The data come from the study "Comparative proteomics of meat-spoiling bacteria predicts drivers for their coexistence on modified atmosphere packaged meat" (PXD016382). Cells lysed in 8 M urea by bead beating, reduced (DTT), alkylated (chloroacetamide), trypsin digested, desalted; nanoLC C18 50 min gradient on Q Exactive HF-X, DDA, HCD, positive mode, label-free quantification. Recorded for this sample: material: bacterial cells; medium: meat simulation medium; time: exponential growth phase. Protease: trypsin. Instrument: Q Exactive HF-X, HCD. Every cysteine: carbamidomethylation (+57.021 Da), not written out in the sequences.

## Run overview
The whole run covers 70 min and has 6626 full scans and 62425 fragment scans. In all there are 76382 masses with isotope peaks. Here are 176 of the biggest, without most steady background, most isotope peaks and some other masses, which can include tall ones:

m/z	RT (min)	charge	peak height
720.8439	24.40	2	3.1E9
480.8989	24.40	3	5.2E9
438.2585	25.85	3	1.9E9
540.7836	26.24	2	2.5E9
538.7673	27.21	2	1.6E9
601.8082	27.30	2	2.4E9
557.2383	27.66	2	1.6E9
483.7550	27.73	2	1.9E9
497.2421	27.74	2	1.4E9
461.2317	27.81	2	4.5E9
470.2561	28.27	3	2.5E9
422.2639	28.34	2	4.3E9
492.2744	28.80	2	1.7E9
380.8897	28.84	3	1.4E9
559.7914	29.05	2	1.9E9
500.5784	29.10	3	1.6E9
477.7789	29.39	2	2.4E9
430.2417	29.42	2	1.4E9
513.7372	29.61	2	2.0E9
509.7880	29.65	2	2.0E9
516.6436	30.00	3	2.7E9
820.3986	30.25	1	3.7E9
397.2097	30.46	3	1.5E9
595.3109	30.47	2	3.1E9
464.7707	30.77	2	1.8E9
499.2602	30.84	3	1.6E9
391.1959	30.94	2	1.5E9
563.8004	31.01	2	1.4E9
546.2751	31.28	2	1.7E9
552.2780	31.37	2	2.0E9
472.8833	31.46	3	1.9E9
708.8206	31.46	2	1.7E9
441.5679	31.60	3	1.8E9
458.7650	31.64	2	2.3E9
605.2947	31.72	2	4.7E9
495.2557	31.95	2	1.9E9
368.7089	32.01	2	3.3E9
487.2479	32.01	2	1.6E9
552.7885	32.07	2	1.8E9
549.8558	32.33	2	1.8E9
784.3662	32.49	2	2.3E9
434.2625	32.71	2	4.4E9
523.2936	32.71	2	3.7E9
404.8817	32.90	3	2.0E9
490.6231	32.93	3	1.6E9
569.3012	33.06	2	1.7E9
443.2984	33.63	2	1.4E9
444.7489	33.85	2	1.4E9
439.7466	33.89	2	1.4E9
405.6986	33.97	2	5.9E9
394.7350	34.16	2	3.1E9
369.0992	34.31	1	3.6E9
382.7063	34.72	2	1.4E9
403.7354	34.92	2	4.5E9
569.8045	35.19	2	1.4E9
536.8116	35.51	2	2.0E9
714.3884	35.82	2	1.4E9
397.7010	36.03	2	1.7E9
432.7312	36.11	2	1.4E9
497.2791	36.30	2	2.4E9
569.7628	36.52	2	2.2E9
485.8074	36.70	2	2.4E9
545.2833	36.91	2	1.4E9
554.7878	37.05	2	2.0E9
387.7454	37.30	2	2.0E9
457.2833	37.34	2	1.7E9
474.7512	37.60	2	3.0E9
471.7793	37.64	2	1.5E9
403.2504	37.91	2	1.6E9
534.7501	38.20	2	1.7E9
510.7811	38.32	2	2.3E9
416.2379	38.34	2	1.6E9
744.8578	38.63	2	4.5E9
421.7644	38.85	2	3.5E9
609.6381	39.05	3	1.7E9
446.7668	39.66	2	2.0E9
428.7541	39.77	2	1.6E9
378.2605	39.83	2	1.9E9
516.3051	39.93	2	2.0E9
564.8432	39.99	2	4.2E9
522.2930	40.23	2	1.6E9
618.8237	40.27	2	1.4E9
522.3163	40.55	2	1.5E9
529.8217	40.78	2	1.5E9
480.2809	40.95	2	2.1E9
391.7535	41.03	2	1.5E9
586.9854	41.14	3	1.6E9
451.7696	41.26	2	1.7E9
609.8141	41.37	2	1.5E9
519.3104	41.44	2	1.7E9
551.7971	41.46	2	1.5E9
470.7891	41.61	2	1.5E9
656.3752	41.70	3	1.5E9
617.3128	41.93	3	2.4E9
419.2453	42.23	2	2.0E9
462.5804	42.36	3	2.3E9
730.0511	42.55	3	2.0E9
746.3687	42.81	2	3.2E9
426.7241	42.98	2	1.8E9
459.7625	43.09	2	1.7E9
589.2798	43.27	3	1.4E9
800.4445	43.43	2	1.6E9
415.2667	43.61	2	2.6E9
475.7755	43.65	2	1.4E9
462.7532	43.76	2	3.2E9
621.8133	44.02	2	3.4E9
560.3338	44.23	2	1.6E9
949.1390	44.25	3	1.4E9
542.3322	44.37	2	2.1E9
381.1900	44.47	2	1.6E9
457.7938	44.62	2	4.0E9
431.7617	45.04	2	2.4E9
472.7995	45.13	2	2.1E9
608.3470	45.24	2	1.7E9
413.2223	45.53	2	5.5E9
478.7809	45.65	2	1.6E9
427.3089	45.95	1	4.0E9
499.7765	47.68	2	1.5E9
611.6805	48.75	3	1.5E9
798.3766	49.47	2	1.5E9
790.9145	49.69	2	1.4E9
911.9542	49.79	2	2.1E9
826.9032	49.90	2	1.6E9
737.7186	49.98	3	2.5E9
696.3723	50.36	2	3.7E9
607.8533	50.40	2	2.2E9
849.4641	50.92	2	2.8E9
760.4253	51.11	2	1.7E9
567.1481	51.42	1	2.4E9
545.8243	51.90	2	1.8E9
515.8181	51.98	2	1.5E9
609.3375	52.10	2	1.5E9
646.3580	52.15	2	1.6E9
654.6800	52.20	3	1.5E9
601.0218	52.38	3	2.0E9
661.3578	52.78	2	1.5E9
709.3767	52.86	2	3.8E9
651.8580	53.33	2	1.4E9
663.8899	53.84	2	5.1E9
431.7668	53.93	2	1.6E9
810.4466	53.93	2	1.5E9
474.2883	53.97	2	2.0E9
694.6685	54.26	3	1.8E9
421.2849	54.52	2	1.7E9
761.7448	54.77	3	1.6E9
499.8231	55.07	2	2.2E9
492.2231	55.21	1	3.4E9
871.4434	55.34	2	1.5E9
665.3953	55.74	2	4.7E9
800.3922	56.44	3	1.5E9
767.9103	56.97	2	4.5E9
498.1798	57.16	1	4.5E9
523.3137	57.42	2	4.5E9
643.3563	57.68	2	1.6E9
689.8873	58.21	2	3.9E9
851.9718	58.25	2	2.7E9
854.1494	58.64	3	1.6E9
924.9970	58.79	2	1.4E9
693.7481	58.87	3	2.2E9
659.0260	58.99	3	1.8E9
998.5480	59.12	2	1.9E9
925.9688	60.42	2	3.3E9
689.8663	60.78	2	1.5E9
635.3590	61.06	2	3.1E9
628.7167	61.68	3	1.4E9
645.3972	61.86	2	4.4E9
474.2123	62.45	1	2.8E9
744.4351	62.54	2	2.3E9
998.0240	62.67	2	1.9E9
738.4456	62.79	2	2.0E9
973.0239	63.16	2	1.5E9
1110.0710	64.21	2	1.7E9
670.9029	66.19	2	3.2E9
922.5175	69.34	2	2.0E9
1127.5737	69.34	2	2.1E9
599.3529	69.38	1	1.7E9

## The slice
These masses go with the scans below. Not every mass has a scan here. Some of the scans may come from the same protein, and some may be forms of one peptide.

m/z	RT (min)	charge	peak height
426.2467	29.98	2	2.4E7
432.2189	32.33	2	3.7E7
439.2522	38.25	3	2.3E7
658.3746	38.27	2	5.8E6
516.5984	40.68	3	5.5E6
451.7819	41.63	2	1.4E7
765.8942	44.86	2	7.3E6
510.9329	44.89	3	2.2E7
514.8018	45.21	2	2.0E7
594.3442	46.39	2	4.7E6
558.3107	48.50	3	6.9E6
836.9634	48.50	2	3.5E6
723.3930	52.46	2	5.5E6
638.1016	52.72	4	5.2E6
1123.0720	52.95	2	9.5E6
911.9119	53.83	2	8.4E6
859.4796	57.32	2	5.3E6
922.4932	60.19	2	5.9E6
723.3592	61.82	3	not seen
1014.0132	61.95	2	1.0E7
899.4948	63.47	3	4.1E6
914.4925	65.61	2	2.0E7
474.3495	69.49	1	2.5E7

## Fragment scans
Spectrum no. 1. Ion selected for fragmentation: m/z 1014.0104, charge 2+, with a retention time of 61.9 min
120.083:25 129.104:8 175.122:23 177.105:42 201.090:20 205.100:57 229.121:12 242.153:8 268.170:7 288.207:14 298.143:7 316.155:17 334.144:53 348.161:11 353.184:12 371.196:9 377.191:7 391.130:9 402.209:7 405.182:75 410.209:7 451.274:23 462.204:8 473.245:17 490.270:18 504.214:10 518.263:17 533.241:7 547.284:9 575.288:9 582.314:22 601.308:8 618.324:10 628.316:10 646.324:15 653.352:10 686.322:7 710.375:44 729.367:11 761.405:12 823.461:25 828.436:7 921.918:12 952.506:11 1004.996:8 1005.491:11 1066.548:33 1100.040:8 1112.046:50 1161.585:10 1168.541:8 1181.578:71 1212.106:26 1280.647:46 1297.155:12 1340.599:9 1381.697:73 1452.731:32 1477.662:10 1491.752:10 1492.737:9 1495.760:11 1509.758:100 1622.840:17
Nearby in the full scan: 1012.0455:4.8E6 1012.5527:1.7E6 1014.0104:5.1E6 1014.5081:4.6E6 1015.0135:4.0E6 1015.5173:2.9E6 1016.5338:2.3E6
Marked peaks: 120.083 = Imm-F, 175.122 = y1, 177.105 = a2, 201.090 = int. EA, 205.100 = b2, 242.153 = int. ALG, 288.207 = y2, 298.143 = int. TVD-H2O, 316.155 = int. TVD, 334.144 = b3, 348.161 = int. FEA, 371.196 = int. EALG, 405.182 = b4, 451.274 = y3, 490.270 = a5, 518.263 = b5, 575.288 = b6, 582.314 = y4, 628.316 = b7-H2O, 646.324 = b7, 653.352 = y5, 710.375 = y6, 729.367 = b8-H2O, 823.461 = y7, 828.436 = b9-H2O, 952.506 = y8, 1005.491 = p-NH3++, 1066.548 = y9, 1181.578 = y10, 1280.647 = y11, 1381.697 = y12, 1452.731 = y13, 1491.752 = y14-H2O, 1492.737 = y14-NH3, 1509.758 = y14, 1622.840 = y15
Peptide: GFEALGATVDNELGAMYLR
ID confidence: 99%
Source protein: UDP-N-acetylglucosamine 1-carboxyvinyltransferase (murA, A0AAW9K6L0)

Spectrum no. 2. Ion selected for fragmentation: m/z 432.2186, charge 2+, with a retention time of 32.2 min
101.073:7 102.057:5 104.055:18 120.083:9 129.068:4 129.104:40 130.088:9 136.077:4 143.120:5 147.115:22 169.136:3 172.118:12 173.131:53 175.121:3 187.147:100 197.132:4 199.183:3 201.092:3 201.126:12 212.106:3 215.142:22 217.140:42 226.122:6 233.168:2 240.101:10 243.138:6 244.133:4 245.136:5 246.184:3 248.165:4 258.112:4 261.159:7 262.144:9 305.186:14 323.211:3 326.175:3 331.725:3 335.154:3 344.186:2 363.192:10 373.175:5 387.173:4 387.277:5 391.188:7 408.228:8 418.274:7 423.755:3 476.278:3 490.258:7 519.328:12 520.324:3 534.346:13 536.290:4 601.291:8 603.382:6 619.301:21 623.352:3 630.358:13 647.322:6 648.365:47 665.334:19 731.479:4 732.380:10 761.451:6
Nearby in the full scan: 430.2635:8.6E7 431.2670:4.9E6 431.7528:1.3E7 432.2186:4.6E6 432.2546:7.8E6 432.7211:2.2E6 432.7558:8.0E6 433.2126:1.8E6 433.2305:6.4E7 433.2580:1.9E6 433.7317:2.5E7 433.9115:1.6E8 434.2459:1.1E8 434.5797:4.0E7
Marked peaks: 102.057 = Imm-E, 104.055 = Imm-M, 129.104 = y1-H2O, 130.088 = y1-NH3, 147.115 = y1, 217.140 = a2, 244.133 = y2-H2O, 245.136 = b2, 262.144 = y2, 373.175 = y3-H2O, 391.188 = y3, 490.258 = y4, 601.291 = y5-H2O, 619.301 = y5, 732.380 = y6
Peptide: MIEVEDK
ID confidence: 99%
Source protein: UDP-N-acetylglucosamine 1-carboxyvinyltransferase (murA, A0AAW9K6L0)

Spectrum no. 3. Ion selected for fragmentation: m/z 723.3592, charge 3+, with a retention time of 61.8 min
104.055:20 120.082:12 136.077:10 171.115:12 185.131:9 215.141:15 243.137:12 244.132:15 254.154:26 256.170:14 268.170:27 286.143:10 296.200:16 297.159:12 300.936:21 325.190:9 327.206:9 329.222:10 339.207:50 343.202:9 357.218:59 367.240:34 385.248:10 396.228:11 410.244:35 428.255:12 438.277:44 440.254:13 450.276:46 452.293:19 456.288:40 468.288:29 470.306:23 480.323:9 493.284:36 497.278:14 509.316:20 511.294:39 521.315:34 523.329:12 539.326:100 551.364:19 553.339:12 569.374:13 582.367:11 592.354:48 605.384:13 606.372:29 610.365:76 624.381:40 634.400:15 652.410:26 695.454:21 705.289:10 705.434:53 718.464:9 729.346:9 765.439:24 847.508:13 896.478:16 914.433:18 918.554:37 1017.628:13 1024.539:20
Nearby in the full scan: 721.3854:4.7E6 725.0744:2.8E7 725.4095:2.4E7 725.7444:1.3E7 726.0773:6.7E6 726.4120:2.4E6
Marked peaks: 104.055 = Imm-M, 120.082 = Imm-F, 136.077 = Imm-Y, 729.346 = b6, 765.439 = y7, 896.478 = y8, 914.433 = b8, 1024.539 = y9
Peptide: HVFDVMGQMVQMGSGLYLR
ID confidence: 90%
Source protein: DUF1934 domain-containing protein (RAK27_09505, A0AAW9JUF0)

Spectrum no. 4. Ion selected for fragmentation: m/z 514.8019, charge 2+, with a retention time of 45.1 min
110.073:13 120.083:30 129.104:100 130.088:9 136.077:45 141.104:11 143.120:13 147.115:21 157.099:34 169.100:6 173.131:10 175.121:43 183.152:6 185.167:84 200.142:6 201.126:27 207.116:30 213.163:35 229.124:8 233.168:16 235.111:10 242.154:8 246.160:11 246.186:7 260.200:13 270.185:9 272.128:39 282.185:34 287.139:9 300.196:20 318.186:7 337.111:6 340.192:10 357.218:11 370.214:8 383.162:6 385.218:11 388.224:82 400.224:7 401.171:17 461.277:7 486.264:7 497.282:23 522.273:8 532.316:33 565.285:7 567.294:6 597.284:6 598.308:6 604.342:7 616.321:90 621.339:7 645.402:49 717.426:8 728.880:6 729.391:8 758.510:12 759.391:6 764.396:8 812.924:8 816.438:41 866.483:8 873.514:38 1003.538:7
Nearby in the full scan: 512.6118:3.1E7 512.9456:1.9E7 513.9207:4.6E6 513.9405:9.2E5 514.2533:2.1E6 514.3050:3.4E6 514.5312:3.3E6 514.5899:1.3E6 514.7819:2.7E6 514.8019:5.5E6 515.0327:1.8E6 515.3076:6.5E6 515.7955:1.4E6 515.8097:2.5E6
Marked peaks: 129.104 = y1-H2O, 130.088 = y1-NH3, 147.115 = y1, 185.167 = a2, 213.163 = b2, 282.185 = b3-H2O, 300.196 = b3, 370.214 = y4-H2O, 388.224 = y4, 598.308 = y6-H2O, 616.321 = y6, 816.438 = y8
Peptide: IVSIPMPSGK
ID confidence: 99%
Source protein: UDP-N-acetylglucosamine 1-carboxyvinyltransferase (murA, A0AAW9K6L0)
Another precursor seems to contribute: GVDILANTVK (2+), giving 157.099 = b2, 246.186 = y2, 272.128 = b3, 461.277 = y4, 532.316 = y5, 645.402 = y6, 873.514 = y8

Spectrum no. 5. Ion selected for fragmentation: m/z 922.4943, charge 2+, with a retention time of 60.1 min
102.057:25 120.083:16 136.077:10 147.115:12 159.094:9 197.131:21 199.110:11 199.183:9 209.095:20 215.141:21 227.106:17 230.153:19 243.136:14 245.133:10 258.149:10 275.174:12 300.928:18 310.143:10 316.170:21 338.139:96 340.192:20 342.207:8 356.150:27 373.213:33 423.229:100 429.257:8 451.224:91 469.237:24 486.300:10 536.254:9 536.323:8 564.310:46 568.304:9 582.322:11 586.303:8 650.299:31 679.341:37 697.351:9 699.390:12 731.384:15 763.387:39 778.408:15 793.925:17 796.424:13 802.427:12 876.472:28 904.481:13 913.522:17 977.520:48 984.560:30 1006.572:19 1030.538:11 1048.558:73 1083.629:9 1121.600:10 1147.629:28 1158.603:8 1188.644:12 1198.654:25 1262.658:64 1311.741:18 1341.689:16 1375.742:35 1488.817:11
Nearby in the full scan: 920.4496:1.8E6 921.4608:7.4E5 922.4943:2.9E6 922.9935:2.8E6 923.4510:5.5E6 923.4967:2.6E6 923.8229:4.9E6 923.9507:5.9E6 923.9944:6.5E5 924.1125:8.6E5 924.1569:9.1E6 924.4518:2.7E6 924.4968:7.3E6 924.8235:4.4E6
Marked peaks: 102.057 = a1, 147.115 = y1, 197.131 = int. TL-H2O, 199.110 = a2, 209.095 = b2-H2O, 215.141 = int. TL, 227.106 = b2, 243.136 = int. EI, 258.149 = y3-NH3, 275.174 = y3, 338.139 = b3-H2O, 340.192 = int. PEI, 342.207 = int. IID, 356.150 = b3, 451.224 = b4-H2O, 469.237 = b4, 536.254 = y5, 564.310 = b5-H2O, 568.304 = int. PEIID, 582.322 = b5, 586.303 = y6-CH4SO, 650.299 = y6, 679.341 = b6-H2O, 697.351 = b6, 699.390 = y7-CH4SO, 763.387 = y7, 778.408 = b7-H2O, 796.424 = b7, 876.472 = y8, 913.522 = y9-CH4SO, 977.520 = y9, 984.560 = y10-CH4SO, 1048.558 = y10, 1083.629 = y11-CH4SO, 1147.629 = y11, 1198.654 = y12-CH4SO, 1262.658 = y12, 1311.741 = y13-CH4SO, 1375.742 = y13, 1488.817 = y14
Peptide: EPEIIDVATLLNNM[+15.9949]GAK
ID confidence: 99%
Source protein: UDP-N-acetylglucosamine 1-carboxyvinyltransferase (murA, A0AAW9K6L0)
Another precursor seems to contribute: GENGFGYDPLFYLPEK (2+), giving 373.213 = y3, 486.300 = y4, 1006.572 = y8, 1121.600 = y9, 1341.689 = y11

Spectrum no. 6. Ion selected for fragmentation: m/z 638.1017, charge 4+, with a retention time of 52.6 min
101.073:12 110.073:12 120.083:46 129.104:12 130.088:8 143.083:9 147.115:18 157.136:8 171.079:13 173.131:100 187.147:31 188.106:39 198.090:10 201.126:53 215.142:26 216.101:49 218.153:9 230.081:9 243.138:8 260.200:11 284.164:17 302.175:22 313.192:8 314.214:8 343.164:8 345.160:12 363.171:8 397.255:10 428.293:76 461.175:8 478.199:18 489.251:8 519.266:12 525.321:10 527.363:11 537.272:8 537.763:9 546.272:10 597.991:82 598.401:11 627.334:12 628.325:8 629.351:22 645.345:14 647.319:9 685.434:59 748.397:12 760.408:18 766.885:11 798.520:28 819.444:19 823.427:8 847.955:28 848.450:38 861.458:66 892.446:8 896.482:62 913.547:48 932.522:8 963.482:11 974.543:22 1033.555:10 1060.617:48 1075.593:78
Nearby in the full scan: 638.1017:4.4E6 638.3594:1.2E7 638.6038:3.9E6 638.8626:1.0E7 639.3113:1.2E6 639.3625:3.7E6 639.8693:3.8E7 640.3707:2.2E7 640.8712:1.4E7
Marked peaks: 101.073 = Imm-Q, 110.073 = Imm-H, 120.083 = Imm-F, 129.104 = y1-H2O, 130.088 = y1-NH3, 147.115 = y1, 260.200 = y2, 313.192 = int. GVVG, 489.251 = b5, 525.321 = y4, 597.991 = y16+++, 627.334 = b7-H2O, 645.345 = b7, 819.444 = y14++, 847.955 = y15++, 848.450 = y15++ M+1, 896.482 = y16++
Peptide: FGQGVVGLPGGCFLGPRPIDQHLK
ID confidence: 90%
Source protein: UDP-N-acetylglucosamine 1-carboxyvinyltransferase (murA, A0AAW9K6L0)

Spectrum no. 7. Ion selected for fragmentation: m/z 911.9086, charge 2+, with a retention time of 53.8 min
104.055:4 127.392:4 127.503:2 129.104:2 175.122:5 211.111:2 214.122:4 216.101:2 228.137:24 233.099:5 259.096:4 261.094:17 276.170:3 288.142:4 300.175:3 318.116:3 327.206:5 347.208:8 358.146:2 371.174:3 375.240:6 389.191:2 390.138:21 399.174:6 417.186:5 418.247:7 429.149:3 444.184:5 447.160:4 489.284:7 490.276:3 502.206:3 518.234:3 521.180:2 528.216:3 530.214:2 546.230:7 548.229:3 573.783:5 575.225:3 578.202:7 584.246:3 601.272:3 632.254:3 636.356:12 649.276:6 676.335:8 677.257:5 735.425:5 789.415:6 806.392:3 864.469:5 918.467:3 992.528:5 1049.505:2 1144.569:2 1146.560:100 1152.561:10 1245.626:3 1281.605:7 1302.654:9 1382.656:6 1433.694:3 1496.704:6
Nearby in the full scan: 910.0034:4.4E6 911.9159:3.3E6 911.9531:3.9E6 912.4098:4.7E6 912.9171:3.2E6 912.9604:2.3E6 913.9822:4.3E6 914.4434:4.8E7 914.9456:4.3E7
Marked peaks: 104.055 = Imm-M, 175.122 = y1, 233.099 = a2, 259.096 = int. EE, 261.094 = b2, 288.142 = int. MGV, 318.116 = int. EMG, 358.146 = int. PME, 375.240 = y3, 390.138 = b3, 417.186 = int. EMGV, 447.160 = int. EEMG, 521.180 = b4, 573.783 = y10++, 578.202 = b5, 676.335 = y6, 789.415 = y7, 918.467 = y8, 1049.505 = y9, 1146.560 = y10, 1245.626 = y11, 1302.654 = y12, 1433.694 = y13
Peptide: MEEMGVPMEIGEDSIR
ID confidence: 90%
Source protein: UDP-N-acetylglucosamine 1-carboxyvinyltransferase (murA, A0AAW9K6L0)
Another precursor seems to contribute: INVNTECQEVFAAATR (2+), giving 228.137 = b2, 276.170 = y2, 327.206 = b3, 347.208 = y3, 418.247 = y4, 489.284 = y5, 636.356 = y6, 735.425 = y7, 864.469 = y8, 992.528 = y9, 1152.561 = y10, 1281.605 = y11, 1382.656 = y12, 1496.704 = y13

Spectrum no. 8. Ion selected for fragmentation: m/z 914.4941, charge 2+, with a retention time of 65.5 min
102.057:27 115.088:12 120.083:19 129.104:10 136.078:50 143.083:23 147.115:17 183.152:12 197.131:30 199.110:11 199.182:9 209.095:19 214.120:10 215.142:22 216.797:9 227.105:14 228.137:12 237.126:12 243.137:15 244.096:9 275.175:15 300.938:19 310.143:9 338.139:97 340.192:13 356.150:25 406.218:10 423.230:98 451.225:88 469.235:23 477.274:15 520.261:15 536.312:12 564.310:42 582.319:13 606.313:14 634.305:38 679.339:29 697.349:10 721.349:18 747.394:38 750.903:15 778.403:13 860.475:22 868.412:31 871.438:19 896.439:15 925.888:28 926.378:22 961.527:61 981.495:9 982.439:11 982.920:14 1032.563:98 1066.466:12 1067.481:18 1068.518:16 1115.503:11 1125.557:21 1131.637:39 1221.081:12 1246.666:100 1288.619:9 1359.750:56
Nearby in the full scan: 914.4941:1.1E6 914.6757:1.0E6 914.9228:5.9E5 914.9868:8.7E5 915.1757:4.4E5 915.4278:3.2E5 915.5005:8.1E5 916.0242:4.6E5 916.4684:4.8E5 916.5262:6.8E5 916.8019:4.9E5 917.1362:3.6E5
Compared with scan 5, the neutral mass is about 16.00 Da lighter. The peaks in common include that scan's b2, b3, b4, b5, b6, y1 and y3. Moved by the same mass: scan 5's y5 to 520.261, y6 to 634.305, y7 to 747.394, y8 to 860.475, y9 to 961.527.
Marked peaks: 102.057 = a1, 129.104 = y1-H2O, 147.115 = y1, 197.131 = int. TL-H2O, 199.110 = a2, 209.095 = b2-H2O, 215.142 = int. TL, 227.105 = b2, 228.137 = int. LN, 243.137 = int. EI, 275.175 = y3, 338.139 = b3-H2O, 340.192 = int. PEI, 356.150 = b3, 406.218 = y4, 451.225 = b4-H2O, 469.235 = b4, 520.261 = y5, 564.310 = b5-H2O, 582.319 = b5, 634.305 = y6, 679.339 = b6-H2O, 697.349 = b6, 747.394 = y7, 778.403 = b7-H2O, 860.475 = y8, 961.527 = y9, 1032.563 = y10, 1131.637 = y11, 1246.666 = y12, 1359.750 = y13
Peptide: EPEIIDVATLLNNMGAK
ID confidence: 99%
Source protein: UDP-N-acetylglucosamine 1-carboxyvinyltransferase (murA, A0AAW9K6L0)

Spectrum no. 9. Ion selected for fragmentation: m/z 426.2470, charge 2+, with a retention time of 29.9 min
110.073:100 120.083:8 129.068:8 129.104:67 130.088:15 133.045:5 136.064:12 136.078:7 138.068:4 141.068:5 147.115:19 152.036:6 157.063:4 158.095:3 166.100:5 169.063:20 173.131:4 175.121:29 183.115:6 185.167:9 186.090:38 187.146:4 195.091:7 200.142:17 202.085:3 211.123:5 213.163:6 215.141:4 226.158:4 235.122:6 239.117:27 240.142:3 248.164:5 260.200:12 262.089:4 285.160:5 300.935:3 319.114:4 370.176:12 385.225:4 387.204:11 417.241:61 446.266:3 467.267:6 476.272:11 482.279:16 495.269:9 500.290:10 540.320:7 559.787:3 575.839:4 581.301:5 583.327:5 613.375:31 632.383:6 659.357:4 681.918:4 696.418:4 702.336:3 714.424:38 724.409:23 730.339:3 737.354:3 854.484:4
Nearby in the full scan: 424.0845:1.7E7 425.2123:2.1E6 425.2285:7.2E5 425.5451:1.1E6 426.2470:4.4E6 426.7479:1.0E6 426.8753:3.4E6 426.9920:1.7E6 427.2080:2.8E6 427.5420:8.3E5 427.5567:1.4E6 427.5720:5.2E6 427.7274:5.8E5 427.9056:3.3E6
Marked peaks: 110.073 = Imm-H, 158.095 = y1-NH3, 175.121 = y1, 187.146 = int. TI-CO, 211.123 = a2, 215.141 = int. TI, 239.117 = b2, 370.176 = y3-NH3, 387.204 = y3, 417.241 = p-H2O++, 482.279 = y4-H2O, 500.290 = y4, 613.375 = y5, 659.357 = b6-H2O, 696.418 = y6-H2O, 714.424 = y6
Peptide: HTIIPDR
ID confidence: 99%
Source protein: UDP-N-acetylglucosamine 1-carboxyvinyltransferase (murA, A0AAW9K6L0)

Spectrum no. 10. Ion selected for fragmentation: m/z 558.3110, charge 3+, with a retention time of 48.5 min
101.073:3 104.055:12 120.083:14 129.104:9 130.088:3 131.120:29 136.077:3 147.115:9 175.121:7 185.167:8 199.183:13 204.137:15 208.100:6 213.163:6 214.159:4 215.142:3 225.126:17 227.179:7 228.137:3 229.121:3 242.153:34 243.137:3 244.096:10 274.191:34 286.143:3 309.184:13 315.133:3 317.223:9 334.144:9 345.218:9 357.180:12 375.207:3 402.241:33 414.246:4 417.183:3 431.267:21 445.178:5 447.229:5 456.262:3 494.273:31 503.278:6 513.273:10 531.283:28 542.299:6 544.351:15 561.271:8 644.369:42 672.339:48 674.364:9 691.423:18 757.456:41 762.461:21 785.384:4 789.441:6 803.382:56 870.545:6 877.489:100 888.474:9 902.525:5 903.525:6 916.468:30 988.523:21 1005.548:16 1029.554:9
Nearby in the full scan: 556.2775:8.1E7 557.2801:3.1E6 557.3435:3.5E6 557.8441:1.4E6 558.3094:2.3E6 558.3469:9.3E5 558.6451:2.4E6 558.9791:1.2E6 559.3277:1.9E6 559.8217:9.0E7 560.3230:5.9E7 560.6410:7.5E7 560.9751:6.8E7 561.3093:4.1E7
Marked peaks: 104.055 = Imm-M, 129.104 = y1-H2O, 130.088 = y1-NH3, 147.115 = y1, 345.218 = y3, 402.241 = y4, 456.262 = b4, 513.273 = y5-H2O, 531.283 = y5, 644.369 = y6, 672.339 = b6, 757.456 = y7, 803.382 = b7, 870.545 = y8, 888.474 = a8, 916.468 = b8, 1029.554 = b9
Peptide: ARVETDMILLEGPTK
ID confidence: 99%
Source protein: UDP-N-acetylglucosamine 1-carboxyvinyltransferase (murA, A0AAW9K6L0)

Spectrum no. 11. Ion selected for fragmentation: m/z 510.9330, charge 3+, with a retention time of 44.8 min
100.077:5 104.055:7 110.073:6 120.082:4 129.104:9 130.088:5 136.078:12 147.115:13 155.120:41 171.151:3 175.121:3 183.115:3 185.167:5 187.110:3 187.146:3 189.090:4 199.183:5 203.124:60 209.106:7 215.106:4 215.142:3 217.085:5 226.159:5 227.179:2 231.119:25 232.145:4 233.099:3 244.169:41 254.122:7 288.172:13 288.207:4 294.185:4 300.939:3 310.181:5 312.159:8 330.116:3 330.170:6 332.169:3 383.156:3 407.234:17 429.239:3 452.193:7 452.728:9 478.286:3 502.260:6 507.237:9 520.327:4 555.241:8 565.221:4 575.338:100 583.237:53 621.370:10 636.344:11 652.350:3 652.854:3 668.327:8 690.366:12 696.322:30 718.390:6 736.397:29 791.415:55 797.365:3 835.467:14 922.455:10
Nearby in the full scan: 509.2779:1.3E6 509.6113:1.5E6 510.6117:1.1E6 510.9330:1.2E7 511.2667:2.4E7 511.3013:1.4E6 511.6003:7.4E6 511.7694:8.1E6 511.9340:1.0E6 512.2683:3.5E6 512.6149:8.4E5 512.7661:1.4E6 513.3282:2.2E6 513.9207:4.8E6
Marked peaks: 104.055 = Imm-M, 110.073 = Imm-H, 129.104 = y1-H2O, 130.088 = y1-NH3, 136.078 = Imm-Y, 147.115 = y1, 209.106 = b2, 226.159 = y2-H2O, 244.169 = y2, 312.159 = int. DTI-H2O, 330.170 = int. DTI, 407.234 = y3, 429.239 = int. IVDT, 452.193 = b5, 555.241 = a6, 565.221 = b6-H2O, 583.237 = b6, 621.370 = y5, 668.327 = a7, 696.322 = b7, 718.390 = y6-H2O, 736.397 = y6, 835.467 = y7
Peptide: AHGEGMIVDTIYPK
ID confidence: 99%
Source protein: UDP-N-acetylglucosamine 1-carboxyvinyltransferase (murA, A0AAW9K6L0)

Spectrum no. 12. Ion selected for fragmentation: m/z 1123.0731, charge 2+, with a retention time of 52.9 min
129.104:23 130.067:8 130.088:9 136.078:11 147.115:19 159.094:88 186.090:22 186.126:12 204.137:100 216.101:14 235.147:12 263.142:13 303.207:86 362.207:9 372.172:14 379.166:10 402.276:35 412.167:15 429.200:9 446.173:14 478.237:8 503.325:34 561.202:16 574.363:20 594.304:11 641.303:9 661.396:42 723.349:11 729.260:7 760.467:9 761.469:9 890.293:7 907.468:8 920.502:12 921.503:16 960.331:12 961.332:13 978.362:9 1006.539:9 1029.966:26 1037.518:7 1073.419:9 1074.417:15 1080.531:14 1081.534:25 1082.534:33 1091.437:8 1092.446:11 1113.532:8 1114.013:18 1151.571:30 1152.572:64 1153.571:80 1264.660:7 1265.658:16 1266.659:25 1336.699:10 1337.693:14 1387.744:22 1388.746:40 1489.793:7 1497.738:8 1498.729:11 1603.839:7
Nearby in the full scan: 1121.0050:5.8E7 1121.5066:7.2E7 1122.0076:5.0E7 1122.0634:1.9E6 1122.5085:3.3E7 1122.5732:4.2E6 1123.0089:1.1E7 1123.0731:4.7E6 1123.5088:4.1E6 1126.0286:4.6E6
Marked peaks: 129.104 = y1-H2O, 130.088 = y1-NH3, 136.078 = Imm-Y, 147.115 = y1, 235.147 = a2, 263.142 = b2, 362.207 = y3, 478.237 = b4, 594.304 = y5, 641.303 = b5, 723.349 = y6, 907.468 = y8, 1006.539 = y9, 1387.744 = y13, 1388.746 = y13 M+1
Peptide: YVTNYNTPQGVVALETMTNK at M+2
ID confidence: 55%
Alternative assignments: YVTNYNTPQ[+0.9840]GVVALETMTNK at M+1, probability 20%; YVTNYN[+0.9840]TPQGVVALETMTNK at M+1, probability 15%
Source protein: DUF1934 domain-containing protein (RAK27_09505, A0AAW9JUF0)

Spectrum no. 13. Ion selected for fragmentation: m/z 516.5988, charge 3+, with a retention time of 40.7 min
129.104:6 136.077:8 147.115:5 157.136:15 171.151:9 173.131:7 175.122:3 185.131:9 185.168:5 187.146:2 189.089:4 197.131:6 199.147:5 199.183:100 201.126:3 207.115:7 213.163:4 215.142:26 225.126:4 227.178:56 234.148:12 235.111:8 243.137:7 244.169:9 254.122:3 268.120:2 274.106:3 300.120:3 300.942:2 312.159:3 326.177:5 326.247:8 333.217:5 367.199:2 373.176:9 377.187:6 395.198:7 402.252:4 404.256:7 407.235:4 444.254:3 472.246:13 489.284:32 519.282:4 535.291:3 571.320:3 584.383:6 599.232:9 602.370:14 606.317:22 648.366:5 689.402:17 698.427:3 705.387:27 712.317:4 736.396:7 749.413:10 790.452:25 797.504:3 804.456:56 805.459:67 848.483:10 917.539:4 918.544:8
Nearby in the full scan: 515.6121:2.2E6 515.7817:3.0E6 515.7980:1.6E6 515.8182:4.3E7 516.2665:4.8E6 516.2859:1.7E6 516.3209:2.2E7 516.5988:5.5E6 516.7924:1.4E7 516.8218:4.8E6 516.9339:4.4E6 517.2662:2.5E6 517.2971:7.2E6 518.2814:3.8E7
Marked peaks: 129.104 = y1-H2O, 136.077 = Imm-Y, 147.115 = y1, 244.169 = y2, 300.120 = b6++, 407.235 = y3, 599.232 = b6, 712.317 = b7, 736.396 = y6
Peptide: AHGEGM[+15.9949]IVDTIYPK at M+1
ID confidence: 70%
Source protein: UDP-N-acetylglucosamine 1-carboxyvinyltransferase (murA, A0AAW9K6L0), if the peptide is right

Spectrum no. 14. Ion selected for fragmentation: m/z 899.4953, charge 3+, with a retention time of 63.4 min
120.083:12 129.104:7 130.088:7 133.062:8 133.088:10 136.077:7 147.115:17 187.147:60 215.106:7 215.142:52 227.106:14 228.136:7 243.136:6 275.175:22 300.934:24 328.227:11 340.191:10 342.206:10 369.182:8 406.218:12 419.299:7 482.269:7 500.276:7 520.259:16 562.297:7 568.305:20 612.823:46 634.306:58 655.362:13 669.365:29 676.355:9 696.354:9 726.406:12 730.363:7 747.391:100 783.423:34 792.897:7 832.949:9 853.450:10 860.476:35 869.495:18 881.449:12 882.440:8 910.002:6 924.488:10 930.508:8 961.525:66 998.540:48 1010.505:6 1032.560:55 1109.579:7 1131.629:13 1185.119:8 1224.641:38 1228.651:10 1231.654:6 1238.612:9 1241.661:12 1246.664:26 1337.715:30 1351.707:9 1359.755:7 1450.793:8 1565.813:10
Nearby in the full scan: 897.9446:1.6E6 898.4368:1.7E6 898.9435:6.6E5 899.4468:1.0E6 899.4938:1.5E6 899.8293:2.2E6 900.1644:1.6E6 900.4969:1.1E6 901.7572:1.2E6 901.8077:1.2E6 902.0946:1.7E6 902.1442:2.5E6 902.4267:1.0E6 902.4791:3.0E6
Relative to scan 8, the neutral mass is about 868.49 Da heavier. Recurring here: that scan's y6, y7, y8, y9, y10, y11, y12 and y13. Shifted by that mass: scan 8's b3 to 1224.641 (b11 here), b4 to 1337.715 (b12 here), b5 to 1450.793 (b13 here).
Marked peaks: 129.104 = y1-H2O, 130.088 = y1-NH3, 147.115 = y1, 187.147 = a2, 215.106 = int. DV, 215.142 = b2, 227.106 = int. EP, 228.136 = int. LN, 243.136 = int. IE, 275.175 = y3, 328.227 = b3, 340.191 = int. PEI, 342.206 = int. IID, 406.218 = y4, 520.259 = y5, 568.305 = int. PEIID, 612.823 = b11++, 634.306 = y6, 669.365 = b12++, 730.363 = y7-NH3, 747.391 = y7, 783.423 = b14++, 832.949 = b15++, 860.476 = y8, 869.495 = b8, 910.002 = b17-H2O++, 961.525 = y9, 998.540 = b9, 1032.560 = y10, 1131.629 = y11, 1185.119 = y22++, 1224.641 = b11, 1228.651 = y12-H2O, 1231.654 = b23-NH3++, 1241.661 = y23++, 1246.664 = y12, 1337.715 = b12, 1359.755 = y13, 1450.793 = b13
Peptide: TIIENAAREPEIIDVATLLNNMGAK
ID confidence: 99%
Source protein: UDP-N-acetylglucosamine 1-carboxyvinyltransferase (murA, A0AAW9K6L0)

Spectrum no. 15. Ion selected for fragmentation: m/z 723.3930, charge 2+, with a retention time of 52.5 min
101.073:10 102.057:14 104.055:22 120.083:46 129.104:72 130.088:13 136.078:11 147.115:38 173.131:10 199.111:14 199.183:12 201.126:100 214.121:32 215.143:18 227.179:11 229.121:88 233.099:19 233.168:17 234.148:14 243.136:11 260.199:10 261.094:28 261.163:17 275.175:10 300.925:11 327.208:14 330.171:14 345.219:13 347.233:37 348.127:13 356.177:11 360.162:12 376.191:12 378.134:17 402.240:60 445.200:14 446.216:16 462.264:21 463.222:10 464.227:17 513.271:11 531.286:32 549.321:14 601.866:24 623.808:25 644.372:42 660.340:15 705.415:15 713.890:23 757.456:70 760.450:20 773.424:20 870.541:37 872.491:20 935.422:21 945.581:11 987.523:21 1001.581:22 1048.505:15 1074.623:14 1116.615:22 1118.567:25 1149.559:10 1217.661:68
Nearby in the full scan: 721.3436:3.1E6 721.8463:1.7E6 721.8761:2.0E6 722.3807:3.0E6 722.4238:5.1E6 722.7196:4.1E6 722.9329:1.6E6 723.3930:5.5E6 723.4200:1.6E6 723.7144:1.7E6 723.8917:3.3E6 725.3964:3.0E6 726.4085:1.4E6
Compared with scan 10, this peptide measures about 227.14 Da lighter. The peaks in common include scan 10's y1, y3, y4, y5, y6, y7 and y8. Shifted by that mass: scan 10's b4 to 229.121 (b2 here), b6 to 445.200 (b4 here).
Marked peaks: 102.057 = Imm-E, 104.055 = Imm-M, 129.104 = y1-H2O, 130.088 = y1-NH3, 147.115 = y1, 199.111 = int. PT, 199.183 = int. IL-CO, 201.126 = a2, 215.143 = int. LE-CO, 227.179 = int. IL, 229.121 = b2, 243.136 = int. LE, 327.208 = y3-H2O, 330.171 = b3, 345.219 = y3, 348.127 = int. TDM, 360.162 = int. DMI, 402.240 = y4, 445.200 = b4, 513.271 = y5-H2O, 531.286 = y5, 644.372 = y6, 757.456 = y7, 870.541 = y8, 1001.581 = y9, 1116.615 = y10, 1217.661 = y11
Peptide: VETDMILLEGPTK
ID confidence: 99%
Source protein: UDP-N-acetylglucosamine 1-carboxyvinyltransferase (murA, A0AAW9K6L0)
Another precursor seems to contribute: GGVIMDVINAEQAK (2+), giving 214.121 = b3, 660.340 = y6, 773.424 = y7, 872.491 = y8, 987.523 = y9, 1118.567 = y10

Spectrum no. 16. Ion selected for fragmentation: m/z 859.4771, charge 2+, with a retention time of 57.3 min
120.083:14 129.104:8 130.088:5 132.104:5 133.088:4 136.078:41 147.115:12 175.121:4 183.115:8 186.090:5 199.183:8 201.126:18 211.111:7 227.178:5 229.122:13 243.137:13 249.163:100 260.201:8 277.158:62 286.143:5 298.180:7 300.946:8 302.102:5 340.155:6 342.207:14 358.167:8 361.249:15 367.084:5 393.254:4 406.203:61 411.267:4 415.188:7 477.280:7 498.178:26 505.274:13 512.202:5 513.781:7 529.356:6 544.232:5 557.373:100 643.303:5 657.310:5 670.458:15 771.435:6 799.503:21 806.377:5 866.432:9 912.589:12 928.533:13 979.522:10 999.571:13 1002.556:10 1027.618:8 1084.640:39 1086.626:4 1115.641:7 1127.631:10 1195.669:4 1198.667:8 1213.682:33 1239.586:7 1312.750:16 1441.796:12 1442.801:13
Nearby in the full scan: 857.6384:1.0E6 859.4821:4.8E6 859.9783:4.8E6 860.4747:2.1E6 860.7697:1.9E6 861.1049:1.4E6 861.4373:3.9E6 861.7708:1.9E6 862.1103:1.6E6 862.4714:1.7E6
Marked peaks: 129.104 = y1-H2O, 130.088 = y1-NH3, 136.078 = Imm-Y, 147.115 = y1, 183.115 = int. VT-H2O, 201.126 = int. VT, 211.111 = int. EV-H2O, 229.122 = int. EV, 243.137 = int. IE, 249.163 = a2, 260.201 = y2, 277.158 = b2, 286.143 = int. VEG, 298.180 = int. PVT, 302.102 = int. EGD, 340.155 = int. EVE-H2O, 342.207 = int. IEV, 358.167 = int. EVE, 361.249 = y3, 406.203 = b3, 411.267 = int. IPVT, 415.188 = int. EVEG, 477.280 = a4, 505.274 = b4, 557.373 = y5, 670.458 = y6, 799.503 = y7, 912.589 = y8, 1027.618 = y9, 1084.640 = y10, 1195.669 = y11-H2O, 1213.682 = y11, 1312.750 = y12, 1441.796 = y13, 1442.801 = y13 M+1
Peptide: YIEVEGDIEIPVTIK
ID confidence: 99%
Source protein: DUF1934 domain-containing protein (RAK27_09505, A0AAW9JUF0)

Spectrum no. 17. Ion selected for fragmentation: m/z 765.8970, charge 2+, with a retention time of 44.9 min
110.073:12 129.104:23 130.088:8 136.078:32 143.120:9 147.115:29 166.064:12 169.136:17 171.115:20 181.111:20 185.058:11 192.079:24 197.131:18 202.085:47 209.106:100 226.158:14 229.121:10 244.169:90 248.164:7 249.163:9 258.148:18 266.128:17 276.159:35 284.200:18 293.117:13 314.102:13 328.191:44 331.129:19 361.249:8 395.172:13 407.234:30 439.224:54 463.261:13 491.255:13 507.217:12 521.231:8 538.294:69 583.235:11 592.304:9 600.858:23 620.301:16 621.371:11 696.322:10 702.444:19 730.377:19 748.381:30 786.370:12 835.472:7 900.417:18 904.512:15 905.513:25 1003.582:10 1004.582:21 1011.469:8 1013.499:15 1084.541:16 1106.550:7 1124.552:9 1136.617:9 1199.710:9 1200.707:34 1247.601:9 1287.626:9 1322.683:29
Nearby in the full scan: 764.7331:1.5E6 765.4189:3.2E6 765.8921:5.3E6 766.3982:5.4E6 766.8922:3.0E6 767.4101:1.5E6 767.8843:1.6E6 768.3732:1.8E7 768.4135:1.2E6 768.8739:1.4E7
Same neutral mass as scan 11, in a different charge state and at about the same time. The peaks in common include scan 11's b2, b6, b7, y1, y2, y3, y5 and y7.
Marked peaks: 110.073 = Imm-H, 129.104 = y1-H2O, 130.088 = y1-NH3, 136.078 = Imm-Y, 147.115 = y1, 181.111 = a2, 209.106 = b2, 226.158 = y2-H2O, 244.169 = y2, 266.128 = b3, 328.191 = int. IVD, 395.172 = b4, 407.234 = y3, 583.235 = b6, 621.371 = y5, 696.322 = b7, 730.377 = y13++, 835.472 = y7, 1011.469 = b10, 1106.550 = b11-H2O, 1124.552 = b11, 1136.617 = y10, 1287.626 = b12, 1322.683 = y12
Peptide: AHGEGMIVDTIYPK
ID confidence: 99%
Source protein: UDP-N-acetylglucosamine 1-carboxyvinyltransferase (murA, A0AAW9K6L0)
Another precursor seems to contribute: SNEPVVSEEVVLTK (2+), giving 202.085 = b2, 248.164 = y2, 331.129 = b3, 361.249 = y3, 904.512 = y8, 1003.582 = y9, 1199.710 = y11

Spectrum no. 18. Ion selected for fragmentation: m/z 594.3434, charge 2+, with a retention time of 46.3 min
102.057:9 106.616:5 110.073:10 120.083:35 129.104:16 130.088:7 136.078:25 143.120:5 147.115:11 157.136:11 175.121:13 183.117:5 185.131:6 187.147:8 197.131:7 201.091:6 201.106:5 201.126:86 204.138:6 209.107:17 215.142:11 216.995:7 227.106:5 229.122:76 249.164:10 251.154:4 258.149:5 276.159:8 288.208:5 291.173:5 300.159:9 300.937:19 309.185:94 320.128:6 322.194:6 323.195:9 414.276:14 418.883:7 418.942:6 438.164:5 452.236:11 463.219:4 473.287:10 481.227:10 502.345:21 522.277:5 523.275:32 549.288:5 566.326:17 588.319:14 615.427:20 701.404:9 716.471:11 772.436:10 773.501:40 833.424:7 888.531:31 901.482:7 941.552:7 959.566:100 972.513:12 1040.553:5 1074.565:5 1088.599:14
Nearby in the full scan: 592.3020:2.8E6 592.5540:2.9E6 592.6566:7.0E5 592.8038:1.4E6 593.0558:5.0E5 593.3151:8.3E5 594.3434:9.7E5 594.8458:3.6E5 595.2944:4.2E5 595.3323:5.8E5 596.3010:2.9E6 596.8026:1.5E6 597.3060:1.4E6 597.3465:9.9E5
Marked peaks: 102.057 = Imm-E, 175.121 = y1, 187.147 = int. TI-CO, 197.131 = int. TI-H2O, 201.091 = int. EA, 201.126 = a2, 215.142 = int. TI, 229.122 = b2, 288.208 = y2, 300.159 = b3, 502.345 = y4, 615.427 = y5, 716.471 = y6, 773.501 = y7, 888.531 = y8, 941.552 = y9-H2O, 959.566 = y9, 1088.599 = y10
Peptide: VEADGTITLIR
ID confidence: 99%
Source protein: DUF1934 domain-containing protein (RAK27_09505, A0AAW9JUF0)

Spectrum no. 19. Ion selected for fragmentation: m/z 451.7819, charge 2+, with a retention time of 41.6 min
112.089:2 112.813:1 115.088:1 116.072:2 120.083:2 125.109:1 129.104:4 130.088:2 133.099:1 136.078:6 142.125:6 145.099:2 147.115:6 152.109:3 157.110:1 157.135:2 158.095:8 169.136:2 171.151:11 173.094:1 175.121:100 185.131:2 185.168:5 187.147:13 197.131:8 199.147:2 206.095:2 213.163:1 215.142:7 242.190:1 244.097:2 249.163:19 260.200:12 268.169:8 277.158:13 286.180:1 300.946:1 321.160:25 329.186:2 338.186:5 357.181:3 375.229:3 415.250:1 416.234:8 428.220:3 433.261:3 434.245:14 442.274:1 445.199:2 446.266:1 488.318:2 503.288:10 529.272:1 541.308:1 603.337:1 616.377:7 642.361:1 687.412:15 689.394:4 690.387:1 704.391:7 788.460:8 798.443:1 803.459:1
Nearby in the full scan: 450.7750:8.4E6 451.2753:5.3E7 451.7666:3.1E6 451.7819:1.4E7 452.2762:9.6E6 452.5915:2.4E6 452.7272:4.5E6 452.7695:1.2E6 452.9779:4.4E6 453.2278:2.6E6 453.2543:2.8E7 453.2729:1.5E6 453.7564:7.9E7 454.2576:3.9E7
Marked peaks: 129.104 = y1-H2O, 130.088 = y1-NH3, 147.115 = y1, 187.147 = a2, 197.131 = b2-H2O, 215.142 = b2, 242.190 = y2-H2O, 244.097 = int. GAD, 260.200 = y2, 268.169 = b3-H2O, 286.180 = b3, 357.181 = int. LGAD, 375.229 = y3, 442.274 = p-H2O++, 446.266 = y4, 503.288 = y5, 616.377 = y6, 687.412 = y7, 788.460 = y8
Peptide: LTALGADIK at M+1
ID confidence: 99%
Source protein: UDP-N-acetylglucosamine 1-carboxyvinyltransferase (murA, A0AAW9K6L0)

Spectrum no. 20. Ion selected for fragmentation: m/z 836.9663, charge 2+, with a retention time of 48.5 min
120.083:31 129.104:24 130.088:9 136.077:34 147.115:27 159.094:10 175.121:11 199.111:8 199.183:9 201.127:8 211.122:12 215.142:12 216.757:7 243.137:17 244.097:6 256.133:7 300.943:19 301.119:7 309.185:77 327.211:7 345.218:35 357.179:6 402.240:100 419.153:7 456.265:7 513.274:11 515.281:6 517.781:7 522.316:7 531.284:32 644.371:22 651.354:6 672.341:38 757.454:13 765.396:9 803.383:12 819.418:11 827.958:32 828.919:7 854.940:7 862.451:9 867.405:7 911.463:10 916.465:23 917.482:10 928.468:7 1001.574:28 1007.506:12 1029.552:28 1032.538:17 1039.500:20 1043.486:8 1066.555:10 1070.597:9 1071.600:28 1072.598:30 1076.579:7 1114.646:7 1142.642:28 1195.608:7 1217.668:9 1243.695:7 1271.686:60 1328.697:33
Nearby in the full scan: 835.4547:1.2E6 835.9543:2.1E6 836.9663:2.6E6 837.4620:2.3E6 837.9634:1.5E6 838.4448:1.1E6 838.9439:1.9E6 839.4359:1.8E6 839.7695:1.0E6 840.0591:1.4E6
The same neutral mass as scan 10, in a different charge state and at about the same time. Shared peaks include scan 10's b8, b9, y1, y3, y4, y5, y6 and y7.
Marked peaks: 129.104 = y1-H2O, 130.088 = y1-NH3, 147.115 = y1, 199.111 = int. PT, 211.122 = b2-NH3, 215.142 = int. LE-CO, 243.137 = int. LE, 256.133 = int. GPT, 327.211 = y3-H2O, 345.218 = y3, 402.240 = y4, 456.265 = b4, 513.274 = y5-H2O, 515.281 = b9++, 531.284 = y5, 644.371 = y6, 672.341 = b6, 757.454 = y7, 803.383 = b7, 827.958 = p-H2O++, 916.465 = b8, 1001.574 = y9, 1029.552 = b9, 1114.646 = a10, 1142.642 = b10, 1217.668 = y11, 1243.695 = a11, 1271.686 = b11, 1328.697 = b12
Peptide: ARVETDMILLEGPTK
ID confidence: 99%
Source protein: UDP-N-acetylglucosamine 1-carboxyvinyltransferase (murA, A0AAW9K6L0)

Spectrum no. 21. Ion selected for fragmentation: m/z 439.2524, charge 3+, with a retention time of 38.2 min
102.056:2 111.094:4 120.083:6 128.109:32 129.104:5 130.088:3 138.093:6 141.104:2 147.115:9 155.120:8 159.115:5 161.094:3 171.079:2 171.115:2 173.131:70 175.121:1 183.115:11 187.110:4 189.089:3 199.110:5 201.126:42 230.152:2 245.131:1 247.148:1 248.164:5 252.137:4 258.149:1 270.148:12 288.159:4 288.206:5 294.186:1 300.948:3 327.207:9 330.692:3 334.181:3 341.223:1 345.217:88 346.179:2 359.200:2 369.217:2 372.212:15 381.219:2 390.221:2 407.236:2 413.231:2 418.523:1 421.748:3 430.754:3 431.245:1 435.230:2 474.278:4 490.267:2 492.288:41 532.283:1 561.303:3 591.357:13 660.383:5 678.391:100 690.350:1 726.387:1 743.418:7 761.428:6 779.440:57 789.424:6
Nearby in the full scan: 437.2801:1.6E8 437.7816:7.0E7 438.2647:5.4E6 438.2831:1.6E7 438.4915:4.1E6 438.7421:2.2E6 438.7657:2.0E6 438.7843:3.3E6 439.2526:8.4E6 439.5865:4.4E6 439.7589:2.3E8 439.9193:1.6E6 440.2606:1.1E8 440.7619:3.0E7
Marked peaks: 102.056 = Imm-E, 141.104 = b3-H2O++, 175.121 = y1, 288.206 = y2, 369.217 = b7-H2O++, 490.267 = y4, 561.303 = y5, 690.350 = y6, 789.424 = y7
Peptide: LKGVEVEASDLR
ID confidence: 90%
Source protein: UDP-N-acetylglucosamine 1-carboxyvinyltransferase (murA, A0AAW9K6L0)
Another precursor seems to contribute: VTSVFPTK (2+), giving 147.115 = y1, 201.126 = b2, 248.164 = y2, 288.159 = b3, 345.217 = y3, 492.288 = y4, 591.357 = y5, 678.391 = y6, 779.440 = y7

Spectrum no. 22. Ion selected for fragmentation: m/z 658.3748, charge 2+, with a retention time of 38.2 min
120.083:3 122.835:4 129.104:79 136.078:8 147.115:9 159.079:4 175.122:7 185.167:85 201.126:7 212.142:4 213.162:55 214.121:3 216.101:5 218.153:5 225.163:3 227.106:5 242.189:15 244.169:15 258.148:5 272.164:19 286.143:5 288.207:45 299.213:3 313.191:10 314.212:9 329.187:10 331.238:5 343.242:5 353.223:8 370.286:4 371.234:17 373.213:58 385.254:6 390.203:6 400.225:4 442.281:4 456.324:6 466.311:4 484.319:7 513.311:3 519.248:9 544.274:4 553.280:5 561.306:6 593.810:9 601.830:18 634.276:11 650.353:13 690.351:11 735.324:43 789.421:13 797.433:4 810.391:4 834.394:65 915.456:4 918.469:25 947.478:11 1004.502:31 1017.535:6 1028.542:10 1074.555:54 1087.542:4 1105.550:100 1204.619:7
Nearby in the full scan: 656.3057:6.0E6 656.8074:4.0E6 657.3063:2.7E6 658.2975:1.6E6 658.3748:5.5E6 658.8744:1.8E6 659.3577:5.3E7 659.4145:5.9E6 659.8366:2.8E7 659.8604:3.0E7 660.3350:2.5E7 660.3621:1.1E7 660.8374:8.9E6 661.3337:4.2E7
The same neutral mass as scan 21, at another charge and at about the same time. The peaks in common include that scan's y1, y2, y5, y6 and y7.
Marked peaks: 175.122 = y1, 225.163 = b2-NH3, 242.189 = b2, 286.143 = int. GVE, 288.207 = y2, 299.213 = b3, 544.274 = y5-NH3, 561.306 = y5, 601.830 = y11++, 690.351 = y6, 789.421 = y7, 918.469 = y8, 1017.535 = y9, 1028.542 = b10, 1074.555 = y10
Peptide: LKGVEVEASDLR
ID confidence: 99%
Source protein: UDP-N-acetylglucosamine 1-carboxyvinyltransferase (murA, A0AAW9K6L0)

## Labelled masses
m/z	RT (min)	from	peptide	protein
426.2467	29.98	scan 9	HTIIPDR	murA
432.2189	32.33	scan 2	MIEVEDK	murA
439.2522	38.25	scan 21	LKGVEVEASDLR	murA
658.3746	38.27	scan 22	LKGVEVEASDLR	murA
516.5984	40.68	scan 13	AHGEGM[+15.9949]IVDTIYPK at M+1 (uncertain)	murA, if the peptide is right
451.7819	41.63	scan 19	LTALGADIK at M+1	murA
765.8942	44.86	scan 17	AHGEGMIVDTIYPK	murA
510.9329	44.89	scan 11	AHGEGMIVDTIYPK	murA
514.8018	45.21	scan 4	IVSIPMPSGK	murA
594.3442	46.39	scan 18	VEADGTITLIR	DUF1934 domain-containing protein (A0AAW9JUF0)
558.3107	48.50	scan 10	ARVETDMILLEGPTK	murA
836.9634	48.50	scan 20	ARVETDMILLEGPTK	murA
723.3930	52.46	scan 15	VETDMILLEGPTK	murA
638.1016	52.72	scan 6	FGQGVVGLPGGCFLGPRPIDQHLK	murA
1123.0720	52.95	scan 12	YVTNYNTPQGVVALETMTNK at M+2 (uncertain)	DUF1934 domain-containing protein (A0AAW9JUF0)
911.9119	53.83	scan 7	MEEMGVPMEIGEDSIR	murA
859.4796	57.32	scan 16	YIEVEGDIEIPVTIK	DUF1934 domain-containing protein (A0AAW9JUF0)
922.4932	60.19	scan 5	EPEIIDVATLLNNM[+15.9949]GAK	murA
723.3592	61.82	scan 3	HVFDVMGQMVQMGSGLYLR	DUF1934 domain-containing protein (A0AAW9JUF0)
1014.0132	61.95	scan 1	GFEALGATVDNELGAMYLR	murA
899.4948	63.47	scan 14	TIIENAAREPEIIDVATLLNNMGAK	murA
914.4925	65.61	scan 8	EPEIIDVATLLNNMGAK	murA
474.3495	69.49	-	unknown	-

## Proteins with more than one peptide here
- Scans 1, 2, 4, 5, 6, 7, 8, 9, 10, 11, 14, 15, 17, 19, 20, 21 and 22: 13 peptides of UDP-N-acetylglucosamine 1-carboxyvinyltransferase (murA, A0AAW9K6L0). These scans cover residues 78-87, 105-147, 182-206, 228-234, 268-283, 318-331, 346-372 and 407-422 of its 422 residues. Scan 13 may belong here too.
- Scans 3, 12, 16 and 18: 4 peptides of DUF1934 domain-containing protein (RAK27_09505, A0AAW9JUF0). These scans cover residues 26-70 and 86-105 of its 143 residues.